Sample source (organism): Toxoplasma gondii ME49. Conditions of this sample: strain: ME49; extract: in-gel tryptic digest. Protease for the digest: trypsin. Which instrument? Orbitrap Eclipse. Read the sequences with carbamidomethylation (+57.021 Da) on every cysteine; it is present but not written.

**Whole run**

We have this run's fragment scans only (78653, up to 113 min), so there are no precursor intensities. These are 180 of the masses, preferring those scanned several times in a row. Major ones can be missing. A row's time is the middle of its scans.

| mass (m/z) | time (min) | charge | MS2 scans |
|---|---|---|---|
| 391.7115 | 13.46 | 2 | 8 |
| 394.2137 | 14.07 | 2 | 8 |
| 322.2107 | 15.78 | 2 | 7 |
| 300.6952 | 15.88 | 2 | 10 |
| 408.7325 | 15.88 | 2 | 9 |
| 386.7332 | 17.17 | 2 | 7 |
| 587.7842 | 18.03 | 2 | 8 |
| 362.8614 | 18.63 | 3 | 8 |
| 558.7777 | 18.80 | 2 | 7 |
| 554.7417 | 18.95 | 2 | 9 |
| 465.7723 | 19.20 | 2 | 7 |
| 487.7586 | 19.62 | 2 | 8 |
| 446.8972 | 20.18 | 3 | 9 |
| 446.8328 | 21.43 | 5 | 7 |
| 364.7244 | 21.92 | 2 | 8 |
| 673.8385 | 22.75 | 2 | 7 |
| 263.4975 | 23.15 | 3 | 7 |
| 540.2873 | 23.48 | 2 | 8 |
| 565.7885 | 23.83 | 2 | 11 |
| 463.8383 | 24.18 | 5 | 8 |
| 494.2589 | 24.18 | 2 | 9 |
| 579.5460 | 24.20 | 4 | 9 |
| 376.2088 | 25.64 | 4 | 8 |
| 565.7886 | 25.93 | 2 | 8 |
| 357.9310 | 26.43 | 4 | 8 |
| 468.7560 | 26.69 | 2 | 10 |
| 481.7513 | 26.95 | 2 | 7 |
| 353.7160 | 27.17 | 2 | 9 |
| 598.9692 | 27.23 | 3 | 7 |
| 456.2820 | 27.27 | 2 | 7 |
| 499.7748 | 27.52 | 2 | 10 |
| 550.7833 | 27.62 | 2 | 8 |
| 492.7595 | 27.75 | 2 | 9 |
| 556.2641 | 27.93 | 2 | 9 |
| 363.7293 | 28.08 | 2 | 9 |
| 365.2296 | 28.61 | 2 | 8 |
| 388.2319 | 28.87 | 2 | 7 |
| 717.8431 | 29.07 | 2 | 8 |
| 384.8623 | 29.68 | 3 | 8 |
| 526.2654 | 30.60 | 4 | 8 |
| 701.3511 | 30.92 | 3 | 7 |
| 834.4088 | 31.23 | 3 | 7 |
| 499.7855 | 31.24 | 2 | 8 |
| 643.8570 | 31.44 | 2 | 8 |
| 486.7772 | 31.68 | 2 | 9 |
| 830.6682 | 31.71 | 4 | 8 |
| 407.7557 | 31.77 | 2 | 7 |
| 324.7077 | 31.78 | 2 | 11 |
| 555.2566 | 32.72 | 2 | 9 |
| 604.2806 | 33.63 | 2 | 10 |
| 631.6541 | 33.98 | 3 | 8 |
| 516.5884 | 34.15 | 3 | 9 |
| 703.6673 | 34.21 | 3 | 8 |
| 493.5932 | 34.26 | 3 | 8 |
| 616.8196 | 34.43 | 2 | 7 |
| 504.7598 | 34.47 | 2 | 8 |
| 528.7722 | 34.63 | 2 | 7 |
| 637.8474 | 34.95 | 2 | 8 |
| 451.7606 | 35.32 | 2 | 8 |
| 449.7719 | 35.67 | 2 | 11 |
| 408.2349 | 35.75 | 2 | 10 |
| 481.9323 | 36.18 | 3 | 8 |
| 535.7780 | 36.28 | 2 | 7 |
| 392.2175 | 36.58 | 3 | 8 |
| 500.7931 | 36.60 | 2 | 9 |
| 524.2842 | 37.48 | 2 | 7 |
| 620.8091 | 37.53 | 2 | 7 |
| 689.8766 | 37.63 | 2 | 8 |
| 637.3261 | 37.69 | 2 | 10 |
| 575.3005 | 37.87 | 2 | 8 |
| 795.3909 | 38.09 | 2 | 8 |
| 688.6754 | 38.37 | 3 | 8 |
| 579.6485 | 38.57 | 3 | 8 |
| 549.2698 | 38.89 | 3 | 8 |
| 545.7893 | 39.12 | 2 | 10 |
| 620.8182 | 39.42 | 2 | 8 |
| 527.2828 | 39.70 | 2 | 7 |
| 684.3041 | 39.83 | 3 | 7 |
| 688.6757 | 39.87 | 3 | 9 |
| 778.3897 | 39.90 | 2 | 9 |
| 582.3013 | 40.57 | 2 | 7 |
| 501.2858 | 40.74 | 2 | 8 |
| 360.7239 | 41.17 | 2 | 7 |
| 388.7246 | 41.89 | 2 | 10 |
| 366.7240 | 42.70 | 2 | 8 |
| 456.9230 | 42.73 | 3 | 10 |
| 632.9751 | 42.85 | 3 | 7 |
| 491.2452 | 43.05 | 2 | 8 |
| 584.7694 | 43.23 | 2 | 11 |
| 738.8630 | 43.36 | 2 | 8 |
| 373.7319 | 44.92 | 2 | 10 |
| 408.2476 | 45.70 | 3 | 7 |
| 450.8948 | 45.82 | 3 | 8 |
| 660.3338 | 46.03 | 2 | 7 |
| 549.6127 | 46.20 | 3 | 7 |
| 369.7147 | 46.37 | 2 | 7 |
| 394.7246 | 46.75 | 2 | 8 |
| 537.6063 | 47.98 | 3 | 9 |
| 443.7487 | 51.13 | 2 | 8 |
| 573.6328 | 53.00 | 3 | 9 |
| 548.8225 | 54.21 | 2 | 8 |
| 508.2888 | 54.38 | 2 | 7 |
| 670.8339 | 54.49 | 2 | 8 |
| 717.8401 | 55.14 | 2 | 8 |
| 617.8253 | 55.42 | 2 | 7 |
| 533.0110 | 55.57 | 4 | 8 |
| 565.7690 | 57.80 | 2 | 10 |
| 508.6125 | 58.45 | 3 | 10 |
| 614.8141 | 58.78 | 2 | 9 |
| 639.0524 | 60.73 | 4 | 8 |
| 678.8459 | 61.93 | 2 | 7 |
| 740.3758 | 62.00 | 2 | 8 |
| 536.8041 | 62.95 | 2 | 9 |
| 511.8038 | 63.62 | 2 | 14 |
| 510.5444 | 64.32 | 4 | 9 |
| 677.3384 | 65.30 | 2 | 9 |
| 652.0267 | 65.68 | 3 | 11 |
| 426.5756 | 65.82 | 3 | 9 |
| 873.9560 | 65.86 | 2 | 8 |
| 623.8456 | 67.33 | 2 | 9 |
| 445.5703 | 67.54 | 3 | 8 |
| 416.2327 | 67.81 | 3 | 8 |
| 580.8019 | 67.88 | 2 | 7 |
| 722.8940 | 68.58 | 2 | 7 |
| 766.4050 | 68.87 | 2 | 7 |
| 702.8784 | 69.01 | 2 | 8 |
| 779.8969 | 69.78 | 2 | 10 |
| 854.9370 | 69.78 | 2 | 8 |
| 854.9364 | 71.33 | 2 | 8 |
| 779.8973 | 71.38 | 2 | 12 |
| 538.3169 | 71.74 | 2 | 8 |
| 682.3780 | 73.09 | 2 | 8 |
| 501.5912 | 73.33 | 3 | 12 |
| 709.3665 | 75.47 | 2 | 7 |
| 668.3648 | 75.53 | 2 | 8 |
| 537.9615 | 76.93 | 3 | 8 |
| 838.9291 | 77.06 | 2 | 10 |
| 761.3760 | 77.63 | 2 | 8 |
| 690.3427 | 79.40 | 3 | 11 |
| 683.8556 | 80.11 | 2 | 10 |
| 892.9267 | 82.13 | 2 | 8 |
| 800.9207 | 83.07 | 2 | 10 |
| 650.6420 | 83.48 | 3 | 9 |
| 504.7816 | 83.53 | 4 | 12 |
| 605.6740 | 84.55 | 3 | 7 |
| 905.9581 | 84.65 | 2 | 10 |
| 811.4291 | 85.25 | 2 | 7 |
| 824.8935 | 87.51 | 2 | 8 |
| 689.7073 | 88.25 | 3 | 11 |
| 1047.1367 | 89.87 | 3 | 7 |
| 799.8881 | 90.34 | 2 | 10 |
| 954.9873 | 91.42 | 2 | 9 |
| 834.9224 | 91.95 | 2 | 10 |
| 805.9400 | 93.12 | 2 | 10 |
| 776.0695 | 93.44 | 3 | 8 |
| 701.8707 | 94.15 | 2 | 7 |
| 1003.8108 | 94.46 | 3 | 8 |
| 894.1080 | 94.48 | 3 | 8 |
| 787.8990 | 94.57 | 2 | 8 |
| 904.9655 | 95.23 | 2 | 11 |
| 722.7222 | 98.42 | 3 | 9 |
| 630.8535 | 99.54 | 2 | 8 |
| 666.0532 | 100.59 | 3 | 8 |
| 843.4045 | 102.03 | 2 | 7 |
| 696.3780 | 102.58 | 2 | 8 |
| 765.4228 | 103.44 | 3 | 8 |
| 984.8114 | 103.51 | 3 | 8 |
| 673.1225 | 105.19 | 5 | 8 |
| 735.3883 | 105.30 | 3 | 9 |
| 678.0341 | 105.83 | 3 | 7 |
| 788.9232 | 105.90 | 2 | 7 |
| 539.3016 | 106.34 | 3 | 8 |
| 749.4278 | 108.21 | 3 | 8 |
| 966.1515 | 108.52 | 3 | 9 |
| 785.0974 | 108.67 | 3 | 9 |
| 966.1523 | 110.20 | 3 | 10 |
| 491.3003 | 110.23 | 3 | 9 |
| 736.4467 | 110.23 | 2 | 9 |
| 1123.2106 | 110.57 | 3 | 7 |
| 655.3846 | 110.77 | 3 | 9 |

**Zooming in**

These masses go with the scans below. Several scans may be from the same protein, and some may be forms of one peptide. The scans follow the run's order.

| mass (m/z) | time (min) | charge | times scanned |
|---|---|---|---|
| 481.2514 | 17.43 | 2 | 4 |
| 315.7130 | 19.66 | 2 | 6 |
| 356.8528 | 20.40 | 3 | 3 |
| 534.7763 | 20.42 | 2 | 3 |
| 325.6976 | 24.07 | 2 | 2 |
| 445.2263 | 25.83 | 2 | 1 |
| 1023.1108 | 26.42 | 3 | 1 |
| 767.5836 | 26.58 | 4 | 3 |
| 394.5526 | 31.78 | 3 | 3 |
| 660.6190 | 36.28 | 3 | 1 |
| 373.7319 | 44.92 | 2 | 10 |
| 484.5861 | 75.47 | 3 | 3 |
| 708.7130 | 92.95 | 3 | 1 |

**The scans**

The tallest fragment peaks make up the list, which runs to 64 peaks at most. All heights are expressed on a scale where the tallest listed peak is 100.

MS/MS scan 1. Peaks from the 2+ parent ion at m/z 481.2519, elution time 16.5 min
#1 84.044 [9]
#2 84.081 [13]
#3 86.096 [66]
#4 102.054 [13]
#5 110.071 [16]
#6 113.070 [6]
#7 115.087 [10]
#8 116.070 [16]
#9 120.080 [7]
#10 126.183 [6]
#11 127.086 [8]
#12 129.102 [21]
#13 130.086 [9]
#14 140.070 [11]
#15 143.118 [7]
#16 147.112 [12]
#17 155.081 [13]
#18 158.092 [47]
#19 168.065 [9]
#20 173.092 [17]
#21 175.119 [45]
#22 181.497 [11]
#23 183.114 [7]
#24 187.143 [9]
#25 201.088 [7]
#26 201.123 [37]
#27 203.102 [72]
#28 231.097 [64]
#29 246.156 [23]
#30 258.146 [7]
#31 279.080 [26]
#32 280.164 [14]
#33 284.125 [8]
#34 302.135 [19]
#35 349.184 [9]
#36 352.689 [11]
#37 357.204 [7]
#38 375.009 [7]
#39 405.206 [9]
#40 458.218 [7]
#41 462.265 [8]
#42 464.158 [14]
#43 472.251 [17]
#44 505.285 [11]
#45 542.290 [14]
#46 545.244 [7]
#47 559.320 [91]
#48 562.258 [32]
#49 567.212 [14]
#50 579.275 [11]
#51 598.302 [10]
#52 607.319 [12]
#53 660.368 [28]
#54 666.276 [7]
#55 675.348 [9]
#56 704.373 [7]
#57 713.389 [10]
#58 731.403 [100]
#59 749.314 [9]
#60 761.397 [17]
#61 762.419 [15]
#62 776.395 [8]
Marked peaks:
ion	m/z
immonium E-H2O	84.044
immonium L/I	86.096
immonium E	102.054
int(AT-H2O)	155.081
y1-NH3	158.092
int(AT)	173.092
y1	175.119
int(LS-H2O)	183.114
int(EA)	201.088
int(LS)	201.123
a2	203.102
b2	231.097
y5(2+)	280.164
b3-H2O	284.125
b3	302.135
y3	349.184
y7-H2O(2+)	357.204
y4	462.265
y5-NH3	542.290
y5	559.320
y6	660.368
y7-H2O	713.389
y7	731.403
Shortlist:
#1 TEATPLSSR, probability 0.99

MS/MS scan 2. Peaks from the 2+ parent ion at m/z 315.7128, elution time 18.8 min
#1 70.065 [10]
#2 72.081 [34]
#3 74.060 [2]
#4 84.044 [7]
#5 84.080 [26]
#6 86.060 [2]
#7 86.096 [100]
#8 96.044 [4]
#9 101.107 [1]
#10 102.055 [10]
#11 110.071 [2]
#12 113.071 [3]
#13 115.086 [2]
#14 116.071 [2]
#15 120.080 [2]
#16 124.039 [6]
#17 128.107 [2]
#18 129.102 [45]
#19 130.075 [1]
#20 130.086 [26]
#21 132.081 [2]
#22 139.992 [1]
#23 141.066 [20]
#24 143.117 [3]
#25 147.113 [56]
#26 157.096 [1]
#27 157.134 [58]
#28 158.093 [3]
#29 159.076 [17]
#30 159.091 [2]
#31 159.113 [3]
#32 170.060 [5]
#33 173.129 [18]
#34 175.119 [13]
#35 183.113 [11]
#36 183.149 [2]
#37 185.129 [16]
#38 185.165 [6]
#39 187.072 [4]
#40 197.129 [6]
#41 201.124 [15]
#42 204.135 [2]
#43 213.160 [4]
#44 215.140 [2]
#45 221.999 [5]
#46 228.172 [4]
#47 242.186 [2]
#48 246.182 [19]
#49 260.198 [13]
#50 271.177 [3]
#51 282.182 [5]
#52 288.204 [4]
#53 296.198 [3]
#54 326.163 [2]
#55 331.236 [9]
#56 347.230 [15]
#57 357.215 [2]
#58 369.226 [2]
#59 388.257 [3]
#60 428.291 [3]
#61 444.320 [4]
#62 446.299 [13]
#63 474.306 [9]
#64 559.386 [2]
Marked peaks: nothing assigned
Shortlist: unassigned

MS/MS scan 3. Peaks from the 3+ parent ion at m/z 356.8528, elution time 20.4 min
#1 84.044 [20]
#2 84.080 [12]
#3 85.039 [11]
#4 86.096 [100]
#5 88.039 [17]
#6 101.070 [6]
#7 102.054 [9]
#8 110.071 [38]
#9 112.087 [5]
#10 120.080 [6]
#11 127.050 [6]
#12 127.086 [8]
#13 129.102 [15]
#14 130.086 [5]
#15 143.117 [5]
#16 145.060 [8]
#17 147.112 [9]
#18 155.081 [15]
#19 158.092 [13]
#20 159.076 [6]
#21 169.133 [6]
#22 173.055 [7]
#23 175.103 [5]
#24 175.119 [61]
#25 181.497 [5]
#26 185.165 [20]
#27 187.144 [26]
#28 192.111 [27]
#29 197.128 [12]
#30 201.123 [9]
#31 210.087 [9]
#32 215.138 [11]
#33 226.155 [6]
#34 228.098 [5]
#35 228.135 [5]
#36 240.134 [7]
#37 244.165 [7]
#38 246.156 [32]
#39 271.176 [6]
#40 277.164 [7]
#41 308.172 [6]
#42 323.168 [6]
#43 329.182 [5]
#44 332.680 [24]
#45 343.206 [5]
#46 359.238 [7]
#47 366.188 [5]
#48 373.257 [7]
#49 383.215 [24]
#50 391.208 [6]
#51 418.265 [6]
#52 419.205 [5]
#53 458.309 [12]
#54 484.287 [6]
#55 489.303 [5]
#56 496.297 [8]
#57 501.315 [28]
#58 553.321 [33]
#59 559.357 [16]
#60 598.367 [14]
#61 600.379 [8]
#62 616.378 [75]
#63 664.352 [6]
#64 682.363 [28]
Marked peaks:
ion	m/z
immonium E-H2O	84.044
immonium L/I	86.096
a1	88.039
immonium E	102.054
immonium H	110.071
immonium R-NH3	112.087
a2	145.060
y1-NH3	158.092
int(GT)	159.076
b2	173.055
y1	175.119
int(TI-CO)	187.144
y3(2+)	192.111
int(TI-H2O)	197.128
int(TI)	215.138
y2	246.156
y5(2+)	277.164
int(GLH)	308.172
y6-H2O(2+)	332.680
y3-NH3	366.188
y3	383.215
y4	496.297
y5	553.321
y6-H2O	664.352
y6	682.363
Shortlist:
#1 DGTIEGLHAR, probability 0.99

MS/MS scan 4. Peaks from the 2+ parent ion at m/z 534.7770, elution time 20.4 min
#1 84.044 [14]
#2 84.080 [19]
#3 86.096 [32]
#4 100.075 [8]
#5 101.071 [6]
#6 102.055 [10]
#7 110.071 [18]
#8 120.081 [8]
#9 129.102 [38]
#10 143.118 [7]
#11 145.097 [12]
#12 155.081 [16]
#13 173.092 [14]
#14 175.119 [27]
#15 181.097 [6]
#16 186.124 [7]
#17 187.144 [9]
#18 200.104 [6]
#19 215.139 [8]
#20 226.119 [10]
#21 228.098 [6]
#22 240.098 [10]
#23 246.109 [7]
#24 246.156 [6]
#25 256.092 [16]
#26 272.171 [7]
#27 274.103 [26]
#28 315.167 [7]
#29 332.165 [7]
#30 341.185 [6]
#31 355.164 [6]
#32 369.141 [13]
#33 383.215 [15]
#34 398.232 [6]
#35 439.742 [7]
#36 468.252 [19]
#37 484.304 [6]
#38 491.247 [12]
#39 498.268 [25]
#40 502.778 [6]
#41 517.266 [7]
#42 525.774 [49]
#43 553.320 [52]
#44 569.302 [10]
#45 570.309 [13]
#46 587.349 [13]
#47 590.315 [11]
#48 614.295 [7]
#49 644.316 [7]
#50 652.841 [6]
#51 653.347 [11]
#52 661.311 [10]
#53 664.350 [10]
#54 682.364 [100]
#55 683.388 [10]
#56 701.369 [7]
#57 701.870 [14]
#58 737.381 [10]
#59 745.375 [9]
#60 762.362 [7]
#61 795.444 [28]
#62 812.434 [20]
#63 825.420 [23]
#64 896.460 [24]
The same neutral mass as scan 3, at another charge and at about the same time. Recurring here: that scan's y1, y2, y3, y5 and y6.
Marked peaks:
ion	m/z
immonium E-H2O	84.044
immonium L/I	86.096
immonium E	102.055
immonium H	110.071
y1	175.119
int(TI-CO)	187.144
int(TI)	215.139
a3	246.109
y2	246.156
b3-H2O	256.092
b3	274.103
y3	383.215
y8-H2O(2+)	439.742
y9-H2O(2+)	468.252
prec-H2O(2+)	525.774
y5	553.320
y6-H2O	664.350
y6	682.364
y7	795.444
Shortlist:
#1 DGTIEGLHAR, probability 0.99

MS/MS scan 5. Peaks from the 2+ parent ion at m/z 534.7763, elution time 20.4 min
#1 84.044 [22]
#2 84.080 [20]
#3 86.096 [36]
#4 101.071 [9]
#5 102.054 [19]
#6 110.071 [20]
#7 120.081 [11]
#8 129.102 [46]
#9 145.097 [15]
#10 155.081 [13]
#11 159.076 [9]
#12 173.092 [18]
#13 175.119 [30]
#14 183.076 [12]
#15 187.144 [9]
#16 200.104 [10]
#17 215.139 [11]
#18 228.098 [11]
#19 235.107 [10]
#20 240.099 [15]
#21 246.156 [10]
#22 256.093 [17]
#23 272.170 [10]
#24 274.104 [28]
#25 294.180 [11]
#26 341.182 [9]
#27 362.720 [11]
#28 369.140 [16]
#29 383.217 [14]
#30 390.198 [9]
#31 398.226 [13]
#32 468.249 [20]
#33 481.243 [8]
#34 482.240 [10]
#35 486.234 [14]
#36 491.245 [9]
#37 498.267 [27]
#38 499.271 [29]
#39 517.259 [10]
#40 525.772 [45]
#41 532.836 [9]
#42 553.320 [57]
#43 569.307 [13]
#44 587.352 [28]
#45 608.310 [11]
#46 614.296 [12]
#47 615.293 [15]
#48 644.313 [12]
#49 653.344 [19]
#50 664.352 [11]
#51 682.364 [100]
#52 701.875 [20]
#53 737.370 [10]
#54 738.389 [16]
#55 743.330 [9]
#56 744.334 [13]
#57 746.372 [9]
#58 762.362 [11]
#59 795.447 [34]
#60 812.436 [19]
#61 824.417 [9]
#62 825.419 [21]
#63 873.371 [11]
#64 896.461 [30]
Same precursor as scan 4 and at about the same time. The peaks in common include scan 4's b3, y1, y2, y3, y5, y6 and y7.
Marked peaks:
ion	m/z
immonium E-H2O	84.044
immonium L/I	86.096
immonium E	102.054
immonium H	110.071
y1	175.119
y2	246.156
b3-H2O	256.093
b3	274.104
y3	383.217
y7(2+)	398.226
prec-H2O(2+)	525.772
y5	553.320
y6-H2O	664.352
y6	682.364
y7	795.447
Shortlist:
#1 DGTIEGLHAR, probability 0.99

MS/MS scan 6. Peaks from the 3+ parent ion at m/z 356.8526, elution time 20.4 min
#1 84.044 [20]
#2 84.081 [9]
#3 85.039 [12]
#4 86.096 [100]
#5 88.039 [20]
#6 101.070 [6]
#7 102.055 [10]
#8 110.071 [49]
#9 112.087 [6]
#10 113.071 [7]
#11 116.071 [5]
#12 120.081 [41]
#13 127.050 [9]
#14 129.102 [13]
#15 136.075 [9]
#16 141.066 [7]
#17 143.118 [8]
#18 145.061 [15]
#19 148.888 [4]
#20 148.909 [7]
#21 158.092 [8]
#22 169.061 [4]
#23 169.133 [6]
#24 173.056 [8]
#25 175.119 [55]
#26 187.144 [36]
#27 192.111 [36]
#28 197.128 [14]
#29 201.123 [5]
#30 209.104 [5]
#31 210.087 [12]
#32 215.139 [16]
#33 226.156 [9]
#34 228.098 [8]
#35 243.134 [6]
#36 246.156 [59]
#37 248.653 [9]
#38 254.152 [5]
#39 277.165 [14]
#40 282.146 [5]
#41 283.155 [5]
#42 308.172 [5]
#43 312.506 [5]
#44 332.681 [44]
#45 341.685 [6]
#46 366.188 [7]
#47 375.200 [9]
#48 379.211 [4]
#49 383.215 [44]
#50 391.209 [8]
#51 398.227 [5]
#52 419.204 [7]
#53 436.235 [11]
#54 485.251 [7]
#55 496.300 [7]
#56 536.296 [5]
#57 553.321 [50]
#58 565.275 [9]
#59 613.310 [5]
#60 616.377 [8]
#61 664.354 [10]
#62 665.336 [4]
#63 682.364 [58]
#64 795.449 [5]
Same precursor as scan 3 and at about the same time. The peaks in common include scan 3's y1, y2, y3, y3(2+), y4, y5, y5(2+) and y6.
Marked peaks:
ion	m/z
immonium E-H2O	84.044
immonium L/I	86.096
a1	88.039
immonium E	102.055
immonium H	110.071
immonium R-NH3	112.087
a2	145.061
y1-NH3	158.092
b2	173.056
y1	175.119
int(TI-CO)	187.144
y3(2+)	192.111
int(TI-H2O)	197.128
int(HA)	209.104
int(TI)	215.139
int(IE)	243.134
y2	246.156
y4(2+)	248.653
y5(2+)	277.165
int(GLH)	308.172
y6-H2O(2+)	332.681
y6(2+)	341.685
y3-NH3	366.188
int(GLHA)	379.211
y3	383.215
y7(2+)	398.227
y4	496.300
y5-NH3	536.296
y5	553.321
y6-H2O	664.354
y6-NH3	665.336
y6	682.364
y7	795.449
Shortlist:
#1 DGTIEGLHAR, probability 0.99

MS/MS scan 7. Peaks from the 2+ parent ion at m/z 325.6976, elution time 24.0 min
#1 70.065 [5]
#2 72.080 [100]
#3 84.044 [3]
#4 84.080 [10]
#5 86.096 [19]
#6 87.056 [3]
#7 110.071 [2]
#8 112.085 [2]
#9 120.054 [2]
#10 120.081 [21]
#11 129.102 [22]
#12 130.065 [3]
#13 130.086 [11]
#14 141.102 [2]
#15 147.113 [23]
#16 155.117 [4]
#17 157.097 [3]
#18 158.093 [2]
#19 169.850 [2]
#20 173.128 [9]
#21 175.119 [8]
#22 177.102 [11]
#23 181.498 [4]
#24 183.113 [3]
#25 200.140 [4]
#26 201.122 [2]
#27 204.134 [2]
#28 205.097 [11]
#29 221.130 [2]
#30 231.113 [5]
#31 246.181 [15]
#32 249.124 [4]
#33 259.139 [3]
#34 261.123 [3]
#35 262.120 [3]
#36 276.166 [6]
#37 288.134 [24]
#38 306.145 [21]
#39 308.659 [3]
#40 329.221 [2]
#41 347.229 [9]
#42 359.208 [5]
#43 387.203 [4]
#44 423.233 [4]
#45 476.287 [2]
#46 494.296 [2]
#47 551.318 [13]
Marked peaks: nothing assigned
Shortlist: no confident match

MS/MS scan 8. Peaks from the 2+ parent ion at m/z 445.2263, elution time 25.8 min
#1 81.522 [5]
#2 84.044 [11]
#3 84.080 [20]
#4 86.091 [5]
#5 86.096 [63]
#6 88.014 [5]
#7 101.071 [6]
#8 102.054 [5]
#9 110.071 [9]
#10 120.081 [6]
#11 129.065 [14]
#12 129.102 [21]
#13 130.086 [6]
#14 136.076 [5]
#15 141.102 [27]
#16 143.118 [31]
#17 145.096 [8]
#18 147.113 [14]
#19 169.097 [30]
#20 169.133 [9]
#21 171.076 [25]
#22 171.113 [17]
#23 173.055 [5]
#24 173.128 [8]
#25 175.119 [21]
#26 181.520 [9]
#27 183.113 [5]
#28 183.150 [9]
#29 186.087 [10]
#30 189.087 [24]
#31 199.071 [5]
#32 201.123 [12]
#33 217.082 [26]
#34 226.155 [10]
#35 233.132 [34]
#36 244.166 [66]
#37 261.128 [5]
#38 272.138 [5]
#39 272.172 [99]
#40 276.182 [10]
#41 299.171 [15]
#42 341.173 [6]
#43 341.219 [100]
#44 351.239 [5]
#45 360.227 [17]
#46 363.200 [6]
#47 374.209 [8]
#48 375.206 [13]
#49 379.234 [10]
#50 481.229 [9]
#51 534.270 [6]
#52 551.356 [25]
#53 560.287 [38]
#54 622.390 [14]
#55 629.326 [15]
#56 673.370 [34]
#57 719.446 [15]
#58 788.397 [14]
Marked peaks:
ion	m/z
immonium Q-NH3	84.044
immonium K-NH3	84.080
immonium L/I	86.096
immonium Q	101.071
y1-H2O	129.102
y1-NH3	130.086
y1	147.113
a2	189.087
b2-H2O	199.071
b2	217.082
y2-H2O	226.155
y2	244.166
int(LGQ)	299.171
y3	375.206
y5	560.287
y6	673.370
y7	788.397
Shortlist:
#1 TDLGQMPK, probability 0.99
Apparently also in the isolation window: VAPAPIPPK/2 at m/z 445.28, with b2 171.113, y3 341.219, y5 551.356, y6 622.390, y7 719.446

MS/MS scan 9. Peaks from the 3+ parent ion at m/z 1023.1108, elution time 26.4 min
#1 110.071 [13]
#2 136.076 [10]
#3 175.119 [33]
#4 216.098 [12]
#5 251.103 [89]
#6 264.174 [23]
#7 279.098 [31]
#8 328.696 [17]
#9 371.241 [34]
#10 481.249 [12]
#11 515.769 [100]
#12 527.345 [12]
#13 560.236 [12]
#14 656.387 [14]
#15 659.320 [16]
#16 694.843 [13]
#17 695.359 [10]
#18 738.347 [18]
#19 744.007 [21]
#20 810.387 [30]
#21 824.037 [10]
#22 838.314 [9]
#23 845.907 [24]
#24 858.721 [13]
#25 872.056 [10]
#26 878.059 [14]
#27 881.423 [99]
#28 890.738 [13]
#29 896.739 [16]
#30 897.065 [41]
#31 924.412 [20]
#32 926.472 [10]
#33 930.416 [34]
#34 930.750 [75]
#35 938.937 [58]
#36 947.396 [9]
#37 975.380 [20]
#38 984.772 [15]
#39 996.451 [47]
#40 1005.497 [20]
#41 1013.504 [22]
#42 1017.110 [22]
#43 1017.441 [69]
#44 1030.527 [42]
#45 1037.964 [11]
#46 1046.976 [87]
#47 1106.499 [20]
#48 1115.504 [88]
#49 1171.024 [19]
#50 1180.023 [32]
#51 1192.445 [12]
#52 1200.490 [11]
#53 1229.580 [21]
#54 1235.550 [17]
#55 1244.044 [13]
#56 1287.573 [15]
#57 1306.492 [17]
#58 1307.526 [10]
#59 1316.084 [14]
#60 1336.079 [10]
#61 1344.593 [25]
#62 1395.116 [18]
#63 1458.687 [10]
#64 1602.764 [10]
Marked peaks:
ion	m/z
immonium H	110.071
immonium Y	136.076
y1	175.119
int(SQ)	216.098
a2	251.103
y4(2+)	264.174
b2	279.098
y5(2+)	328.696
y3	371.241
y9(2+)	515.769
y4	527.345
y5	656.387
y12(2+)	659.320
y13(2+)	694.843
y16(2+)	810.387
y17(2+)	845.907
y18(2+)	881.423
y8-NH3	926.472
y19-NH3(2+)	930.416
y19(2+)	938.937
b9	975.380
y29(3+)	984.772
y20(2+)	996.451
y9-NH3	1013.504
prec-H2O(3+)	1017.110
prec-NH3(3+)	1017.441
y9	1030.527
y21-H2O(2+)	1037.964
y21(2+)	1046.976
y22-H2O(2+)	1106.499
y22(2+)	1115.504
y23-H2O(2+)	1171.024
y23(2+)	1180.023
y11-NH3	1229.580
y24-NH3(2+)	1235.550
y25(2+)	1287.573
b12	1306.492
y26(2+)	1316.084
y27-NH3(2+)	1336.079
y27(2+)	1344.593
y28(2+)	1395.116
y14-NH3	1458.687
Shortlist:
#1 DYTGGSQEHTDDAAGSSAATDSSAEERPVR, probability 0.99

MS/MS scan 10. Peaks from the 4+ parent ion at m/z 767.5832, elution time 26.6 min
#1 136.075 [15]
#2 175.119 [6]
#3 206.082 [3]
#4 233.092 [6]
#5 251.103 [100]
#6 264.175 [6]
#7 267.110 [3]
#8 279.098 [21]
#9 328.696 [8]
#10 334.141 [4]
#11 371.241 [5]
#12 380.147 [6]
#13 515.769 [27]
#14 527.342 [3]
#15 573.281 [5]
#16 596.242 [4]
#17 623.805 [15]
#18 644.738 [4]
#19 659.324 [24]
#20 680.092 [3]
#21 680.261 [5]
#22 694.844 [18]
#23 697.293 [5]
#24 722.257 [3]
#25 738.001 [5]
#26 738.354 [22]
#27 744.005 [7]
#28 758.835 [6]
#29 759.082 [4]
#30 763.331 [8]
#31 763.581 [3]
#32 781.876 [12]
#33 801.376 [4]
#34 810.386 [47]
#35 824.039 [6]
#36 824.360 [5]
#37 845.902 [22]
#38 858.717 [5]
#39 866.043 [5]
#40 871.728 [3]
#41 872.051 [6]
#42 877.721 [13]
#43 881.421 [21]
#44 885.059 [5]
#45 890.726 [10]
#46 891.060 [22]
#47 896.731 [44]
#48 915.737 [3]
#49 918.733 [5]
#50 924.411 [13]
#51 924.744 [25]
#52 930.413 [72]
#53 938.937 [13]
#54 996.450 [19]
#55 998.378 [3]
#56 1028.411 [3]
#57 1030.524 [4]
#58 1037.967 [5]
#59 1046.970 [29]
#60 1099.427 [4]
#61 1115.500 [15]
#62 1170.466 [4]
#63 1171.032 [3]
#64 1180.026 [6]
Same neutral mass as scan 9, at another charge and at about the same time. Shared peaks include scan 9's y16(2+), y17(2+), y18(2+), y19(2+), y20(2+), y21(2+), y22(2+) and y23(2+).
Marked peaks:
ion	m/z
immonium Y	136.075
y1	175.119
a2	251.103
y4(2+)	264.175
int(EH)	267.110
b2	279.098
y5(2+)	328.696
y3	371.241
b3	380.147
y9(2+)	515.769
y4	527.342
y10(2+)	573.281
y11(2+)	623.805
b12-H2O(2+)	644.738
y12(2+)	659.324
b13-H2O(2+)	680.261
y13(2+)	694.844
y14(2+)	738.354
y22(3+)	744.005
prec-NH3(4+)	763.331
prec-NH3(4+)+i	763.581
y15(2+)	781.876
y16-H2O(2+)	801.376
y16(2+)	810.386
y17(2+)	845.902
y25(3+)	858.717
y26(3+)	877.721
y18(2+)	881.421
y27(3+)	896.731
y28(3+)	930.413
y19(2+)	938.937
y20(2+)	996.450
y9	1030.524
y21-H2O(2+)	1037.967
y21(2+)	1046.970
y22(2+)	1115.500
y23(2+)	1180.026
Shortlist:
#1 DYTGGSQEHTDDAAGSSAATDSSAEERPVR, probability 0.99

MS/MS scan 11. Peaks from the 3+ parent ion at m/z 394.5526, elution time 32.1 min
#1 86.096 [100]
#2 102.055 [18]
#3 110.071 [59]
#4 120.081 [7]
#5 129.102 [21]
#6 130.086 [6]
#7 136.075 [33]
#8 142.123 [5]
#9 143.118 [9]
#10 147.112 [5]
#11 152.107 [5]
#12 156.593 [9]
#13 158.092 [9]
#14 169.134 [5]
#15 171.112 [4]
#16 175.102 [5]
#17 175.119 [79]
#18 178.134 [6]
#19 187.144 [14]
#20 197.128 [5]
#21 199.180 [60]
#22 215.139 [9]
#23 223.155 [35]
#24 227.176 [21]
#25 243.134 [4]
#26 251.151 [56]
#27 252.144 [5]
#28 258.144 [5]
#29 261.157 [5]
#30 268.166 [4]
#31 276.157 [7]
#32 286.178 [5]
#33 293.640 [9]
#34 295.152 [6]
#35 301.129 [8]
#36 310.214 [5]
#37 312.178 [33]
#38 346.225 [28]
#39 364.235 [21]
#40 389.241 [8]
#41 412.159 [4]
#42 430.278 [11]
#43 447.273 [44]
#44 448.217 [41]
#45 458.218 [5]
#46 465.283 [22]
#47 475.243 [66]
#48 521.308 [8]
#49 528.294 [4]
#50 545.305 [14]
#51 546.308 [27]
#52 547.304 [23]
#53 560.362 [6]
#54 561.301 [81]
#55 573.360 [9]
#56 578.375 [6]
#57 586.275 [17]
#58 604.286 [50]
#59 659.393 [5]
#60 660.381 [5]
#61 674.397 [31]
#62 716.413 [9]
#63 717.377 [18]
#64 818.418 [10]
Marked peaks:
ion	m/z
immonium L/I	86.096
immonium E	102.055
immonium H	110.071
immonium Y	136.075
y2(2+)	156.593
y1-NH3	158.092
y1	175.119
int(LT-CO)	187.144
int(LT-H2O)	197.128
int(LL-CO)	199.180
int(LT)	215.139
a2	223.155
int(LL)	227.176
int(LE)	243.134
b2	251.151
y4-H2O(2+)	293.640
y2-NH3	295.152
int(YH)	301.129
y2	312.178
b3-H2O	346.225
b3	364.235
b4-H2O	447.273
y3-NH3	458.218
b4	465.283
y3	475.243
b5-H2O	560.362
y4-H2O	586.275
y4	604.286
y5	717.377
y6	818.418
Shortlist:
#1 HLLTLEYHR, probability 0.99

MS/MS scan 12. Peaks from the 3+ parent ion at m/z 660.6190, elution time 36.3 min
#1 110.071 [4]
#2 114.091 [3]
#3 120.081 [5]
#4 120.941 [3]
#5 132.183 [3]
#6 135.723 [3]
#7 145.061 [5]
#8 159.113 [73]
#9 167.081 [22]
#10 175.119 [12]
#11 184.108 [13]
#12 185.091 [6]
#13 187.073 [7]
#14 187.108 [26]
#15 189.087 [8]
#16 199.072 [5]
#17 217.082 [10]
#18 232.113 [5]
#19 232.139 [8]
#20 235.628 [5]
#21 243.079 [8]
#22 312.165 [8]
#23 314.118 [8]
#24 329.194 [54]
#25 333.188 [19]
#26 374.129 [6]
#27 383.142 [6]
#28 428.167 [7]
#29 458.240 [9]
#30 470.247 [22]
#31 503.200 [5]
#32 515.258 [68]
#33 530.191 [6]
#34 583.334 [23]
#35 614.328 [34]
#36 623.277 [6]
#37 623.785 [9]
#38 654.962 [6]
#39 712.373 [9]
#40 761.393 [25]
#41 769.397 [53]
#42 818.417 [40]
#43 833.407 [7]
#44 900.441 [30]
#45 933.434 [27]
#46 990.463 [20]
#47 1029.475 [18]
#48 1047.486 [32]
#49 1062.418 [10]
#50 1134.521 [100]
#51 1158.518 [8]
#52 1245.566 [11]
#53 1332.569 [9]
Marked peaks:
ion	m/z
immonium H	110.071
y1	175.119
a2	232.113
y2	232.139
y4(2+)	235.628
b2-NH3	243.079
b3-NH3	314.118
y3	333.188
b4-H2O	428.167
y4	470.247
b5-NH3	530.191
y5	583.334
y11(2+)	623.277
y11(2+)+i	623.785
y6	712.373
y7	769.397
y8	900.441
y9	1029.475
b10-H2O	1062.418
y10	1158.518
y11	1245.566
y12	1332.569
Shortlist:
#1 QMADTTSSEEMGELHTGR, probability 0.99

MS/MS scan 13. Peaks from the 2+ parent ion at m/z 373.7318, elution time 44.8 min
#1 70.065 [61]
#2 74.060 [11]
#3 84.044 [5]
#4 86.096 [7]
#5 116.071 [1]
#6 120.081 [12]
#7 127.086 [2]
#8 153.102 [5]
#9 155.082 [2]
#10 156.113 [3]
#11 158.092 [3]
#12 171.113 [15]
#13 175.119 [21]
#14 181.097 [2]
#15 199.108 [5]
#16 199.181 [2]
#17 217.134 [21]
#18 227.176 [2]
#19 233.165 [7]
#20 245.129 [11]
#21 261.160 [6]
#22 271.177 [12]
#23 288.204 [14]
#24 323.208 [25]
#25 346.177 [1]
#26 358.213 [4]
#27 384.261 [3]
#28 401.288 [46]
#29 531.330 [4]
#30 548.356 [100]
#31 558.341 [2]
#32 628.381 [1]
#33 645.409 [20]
Marked peaks:
ion	m/z
immonium T	74.060
immonium L/I	86.096
y1-NH3	158.092
y1	175.119
b3	271.177
y3-NH3	346.177
b4	384.261
Shortlist:
#1 KAALSTR, probability 0.30
#2 none of these, probability 0.70

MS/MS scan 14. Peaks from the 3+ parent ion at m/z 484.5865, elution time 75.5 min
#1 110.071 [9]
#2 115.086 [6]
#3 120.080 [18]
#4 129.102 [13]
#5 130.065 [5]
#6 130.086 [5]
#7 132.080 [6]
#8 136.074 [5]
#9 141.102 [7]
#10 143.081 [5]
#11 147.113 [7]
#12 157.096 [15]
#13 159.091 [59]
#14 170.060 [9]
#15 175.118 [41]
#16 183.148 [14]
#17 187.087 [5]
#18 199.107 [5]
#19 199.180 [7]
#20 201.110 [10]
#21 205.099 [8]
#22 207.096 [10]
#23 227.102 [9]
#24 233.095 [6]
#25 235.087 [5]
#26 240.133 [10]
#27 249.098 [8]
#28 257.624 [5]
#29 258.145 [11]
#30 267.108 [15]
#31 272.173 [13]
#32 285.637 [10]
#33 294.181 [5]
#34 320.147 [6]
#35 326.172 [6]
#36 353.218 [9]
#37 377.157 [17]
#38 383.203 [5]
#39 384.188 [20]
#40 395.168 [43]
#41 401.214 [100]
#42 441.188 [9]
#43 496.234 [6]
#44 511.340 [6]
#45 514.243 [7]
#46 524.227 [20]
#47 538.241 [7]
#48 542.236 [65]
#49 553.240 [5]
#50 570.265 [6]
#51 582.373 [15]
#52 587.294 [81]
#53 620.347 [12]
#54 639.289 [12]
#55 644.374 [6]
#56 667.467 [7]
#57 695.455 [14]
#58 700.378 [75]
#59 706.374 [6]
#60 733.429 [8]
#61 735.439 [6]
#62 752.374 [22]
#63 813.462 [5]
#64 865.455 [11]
Marked peaks:
ion	m/z
immonium H	110.071
immonium F	120.080
immonium W	159.091
y1	175.118
int(PE-CO)	199.107
y3(2+)	201.110
int(PE)	227.102
b2-H2O	249.098
b2	267.108
y4-NH3(2+)	285.637
b5(2+)	320.147
b3-H2O	377.157
y3-H2O	383.203
y3-NH3	384.188
b3	395.168
y3	401.214
a4	514.243
b4-H2O	524.227
b4	542.236
y4-NH3	570.265
y4	587.294
b5	639.289
y5	700.378
b6	752.374
y6	813.462
b7	865.455
Shortlist:
#1 EHQFPILWPER, probability 0.99

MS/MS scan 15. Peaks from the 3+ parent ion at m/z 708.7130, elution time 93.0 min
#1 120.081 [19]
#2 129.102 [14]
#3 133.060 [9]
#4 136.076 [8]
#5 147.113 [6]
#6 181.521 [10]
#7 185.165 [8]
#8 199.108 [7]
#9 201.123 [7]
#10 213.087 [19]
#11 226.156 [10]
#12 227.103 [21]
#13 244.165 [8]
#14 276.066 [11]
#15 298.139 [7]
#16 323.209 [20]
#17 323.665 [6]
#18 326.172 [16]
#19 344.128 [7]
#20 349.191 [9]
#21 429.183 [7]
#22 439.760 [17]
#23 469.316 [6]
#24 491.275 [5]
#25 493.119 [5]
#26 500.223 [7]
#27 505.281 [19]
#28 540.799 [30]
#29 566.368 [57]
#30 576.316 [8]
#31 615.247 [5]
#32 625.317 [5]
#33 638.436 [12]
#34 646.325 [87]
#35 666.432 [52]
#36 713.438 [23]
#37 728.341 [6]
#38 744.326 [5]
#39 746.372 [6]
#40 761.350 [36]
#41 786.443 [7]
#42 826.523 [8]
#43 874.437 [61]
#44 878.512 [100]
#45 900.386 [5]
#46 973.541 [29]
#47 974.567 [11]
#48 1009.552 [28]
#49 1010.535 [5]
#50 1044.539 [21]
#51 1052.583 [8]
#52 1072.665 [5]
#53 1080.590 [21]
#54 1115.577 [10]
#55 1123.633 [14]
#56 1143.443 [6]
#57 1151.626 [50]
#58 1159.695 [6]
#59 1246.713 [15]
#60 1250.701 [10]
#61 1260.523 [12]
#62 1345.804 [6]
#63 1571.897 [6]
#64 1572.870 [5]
Marked peaks:
ion	m/z
y1-H2O	129.102
y1	147.113
y2-NH3	201.123
int(PD)	213.087
int(PAE)	298.139
y6(2+)	323.665
int(IDP)	326.172
int(PDM)	344.128
y3	349.191
int(PAEM)	429.183
b8(2+)	439.760
b9(2+)	505.281
b10(2+)	540.799
b11(2+)	576.316
a6	638.436
y6	646.325
b6	666.432
y7-NH3	744.326
y7	761.350
y8	874.437
b8	878.512
b9	1009.552
y10	1044.539
b10	1080.590
y11	1115.577
a11	1123.633
b11	1151.626
b12	1250.701
Shortlist:
#1 RPVLTVPDMAAVIDPAEMAK, probability 0.99

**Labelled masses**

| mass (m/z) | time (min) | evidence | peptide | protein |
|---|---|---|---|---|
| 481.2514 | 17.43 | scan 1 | TEATPLSSR | Tsp1 domain TSP12 (Precursor),related protein (S8G720) |
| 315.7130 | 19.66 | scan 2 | unknown | - |
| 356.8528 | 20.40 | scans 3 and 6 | DGTIEGLHAR | Uncharacterized protein (S8F116) |
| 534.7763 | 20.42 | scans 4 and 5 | DGTIEGLHAR | Uncharacterized protein (S8F116) |
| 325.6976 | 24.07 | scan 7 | unknown | - |
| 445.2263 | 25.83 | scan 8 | TDLGQMPK | Uncharacterized protein (S8F116) |
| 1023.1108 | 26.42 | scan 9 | DYTGGSQEHTDDAAGSSAATDSSAEERPVR | Tsp1 domain TSP12 (Precursor),related protein (S8G720) |
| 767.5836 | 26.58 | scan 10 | DYTGGSQEHTDDAAGSSAATDSSAEERPVR | Tsp1 domain TSP12 (Precursor),related protein (S8G720) |
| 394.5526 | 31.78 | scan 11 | HLLTLEYHR | Uncharacterized protein (S8F116) |
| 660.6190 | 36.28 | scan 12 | QMADTTSSEEMGELHTGR | Tsp1 domain TSP12 (Precursor),related protein (S8G720) |
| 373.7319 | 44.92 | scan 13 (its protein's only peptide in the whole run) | KAALSTR (only a guess) | SWIM-type domain-containing protein (A0A125YLF1), if the peptide is right (rests on one peptide) |
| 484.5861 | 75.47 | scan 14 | EHQFPILWPER | Uncharacterized protein (S8F116) |
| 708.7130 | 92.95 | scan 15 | RPVLTVPDMAAVIDPAEMAK | Uncharacterized protein (S8F116) |

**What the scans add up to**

- Scans 1, 9, 10 and 12: 3 peptides of Tsp1 domain TSP12 (Precursor),related protein (TGME49_279420, S8G720). These scans cover residues 1178-1186 and 1239-1286 of its 1329 residues.
- Scans 3, 4, 5, 6, 8, 11, 14 and 15: 5 peptides of Uncharacterized protein (TGME49_258458, S8F116). These scans cover residues 84-121, 174-182 and 224-234 of its 260 residues.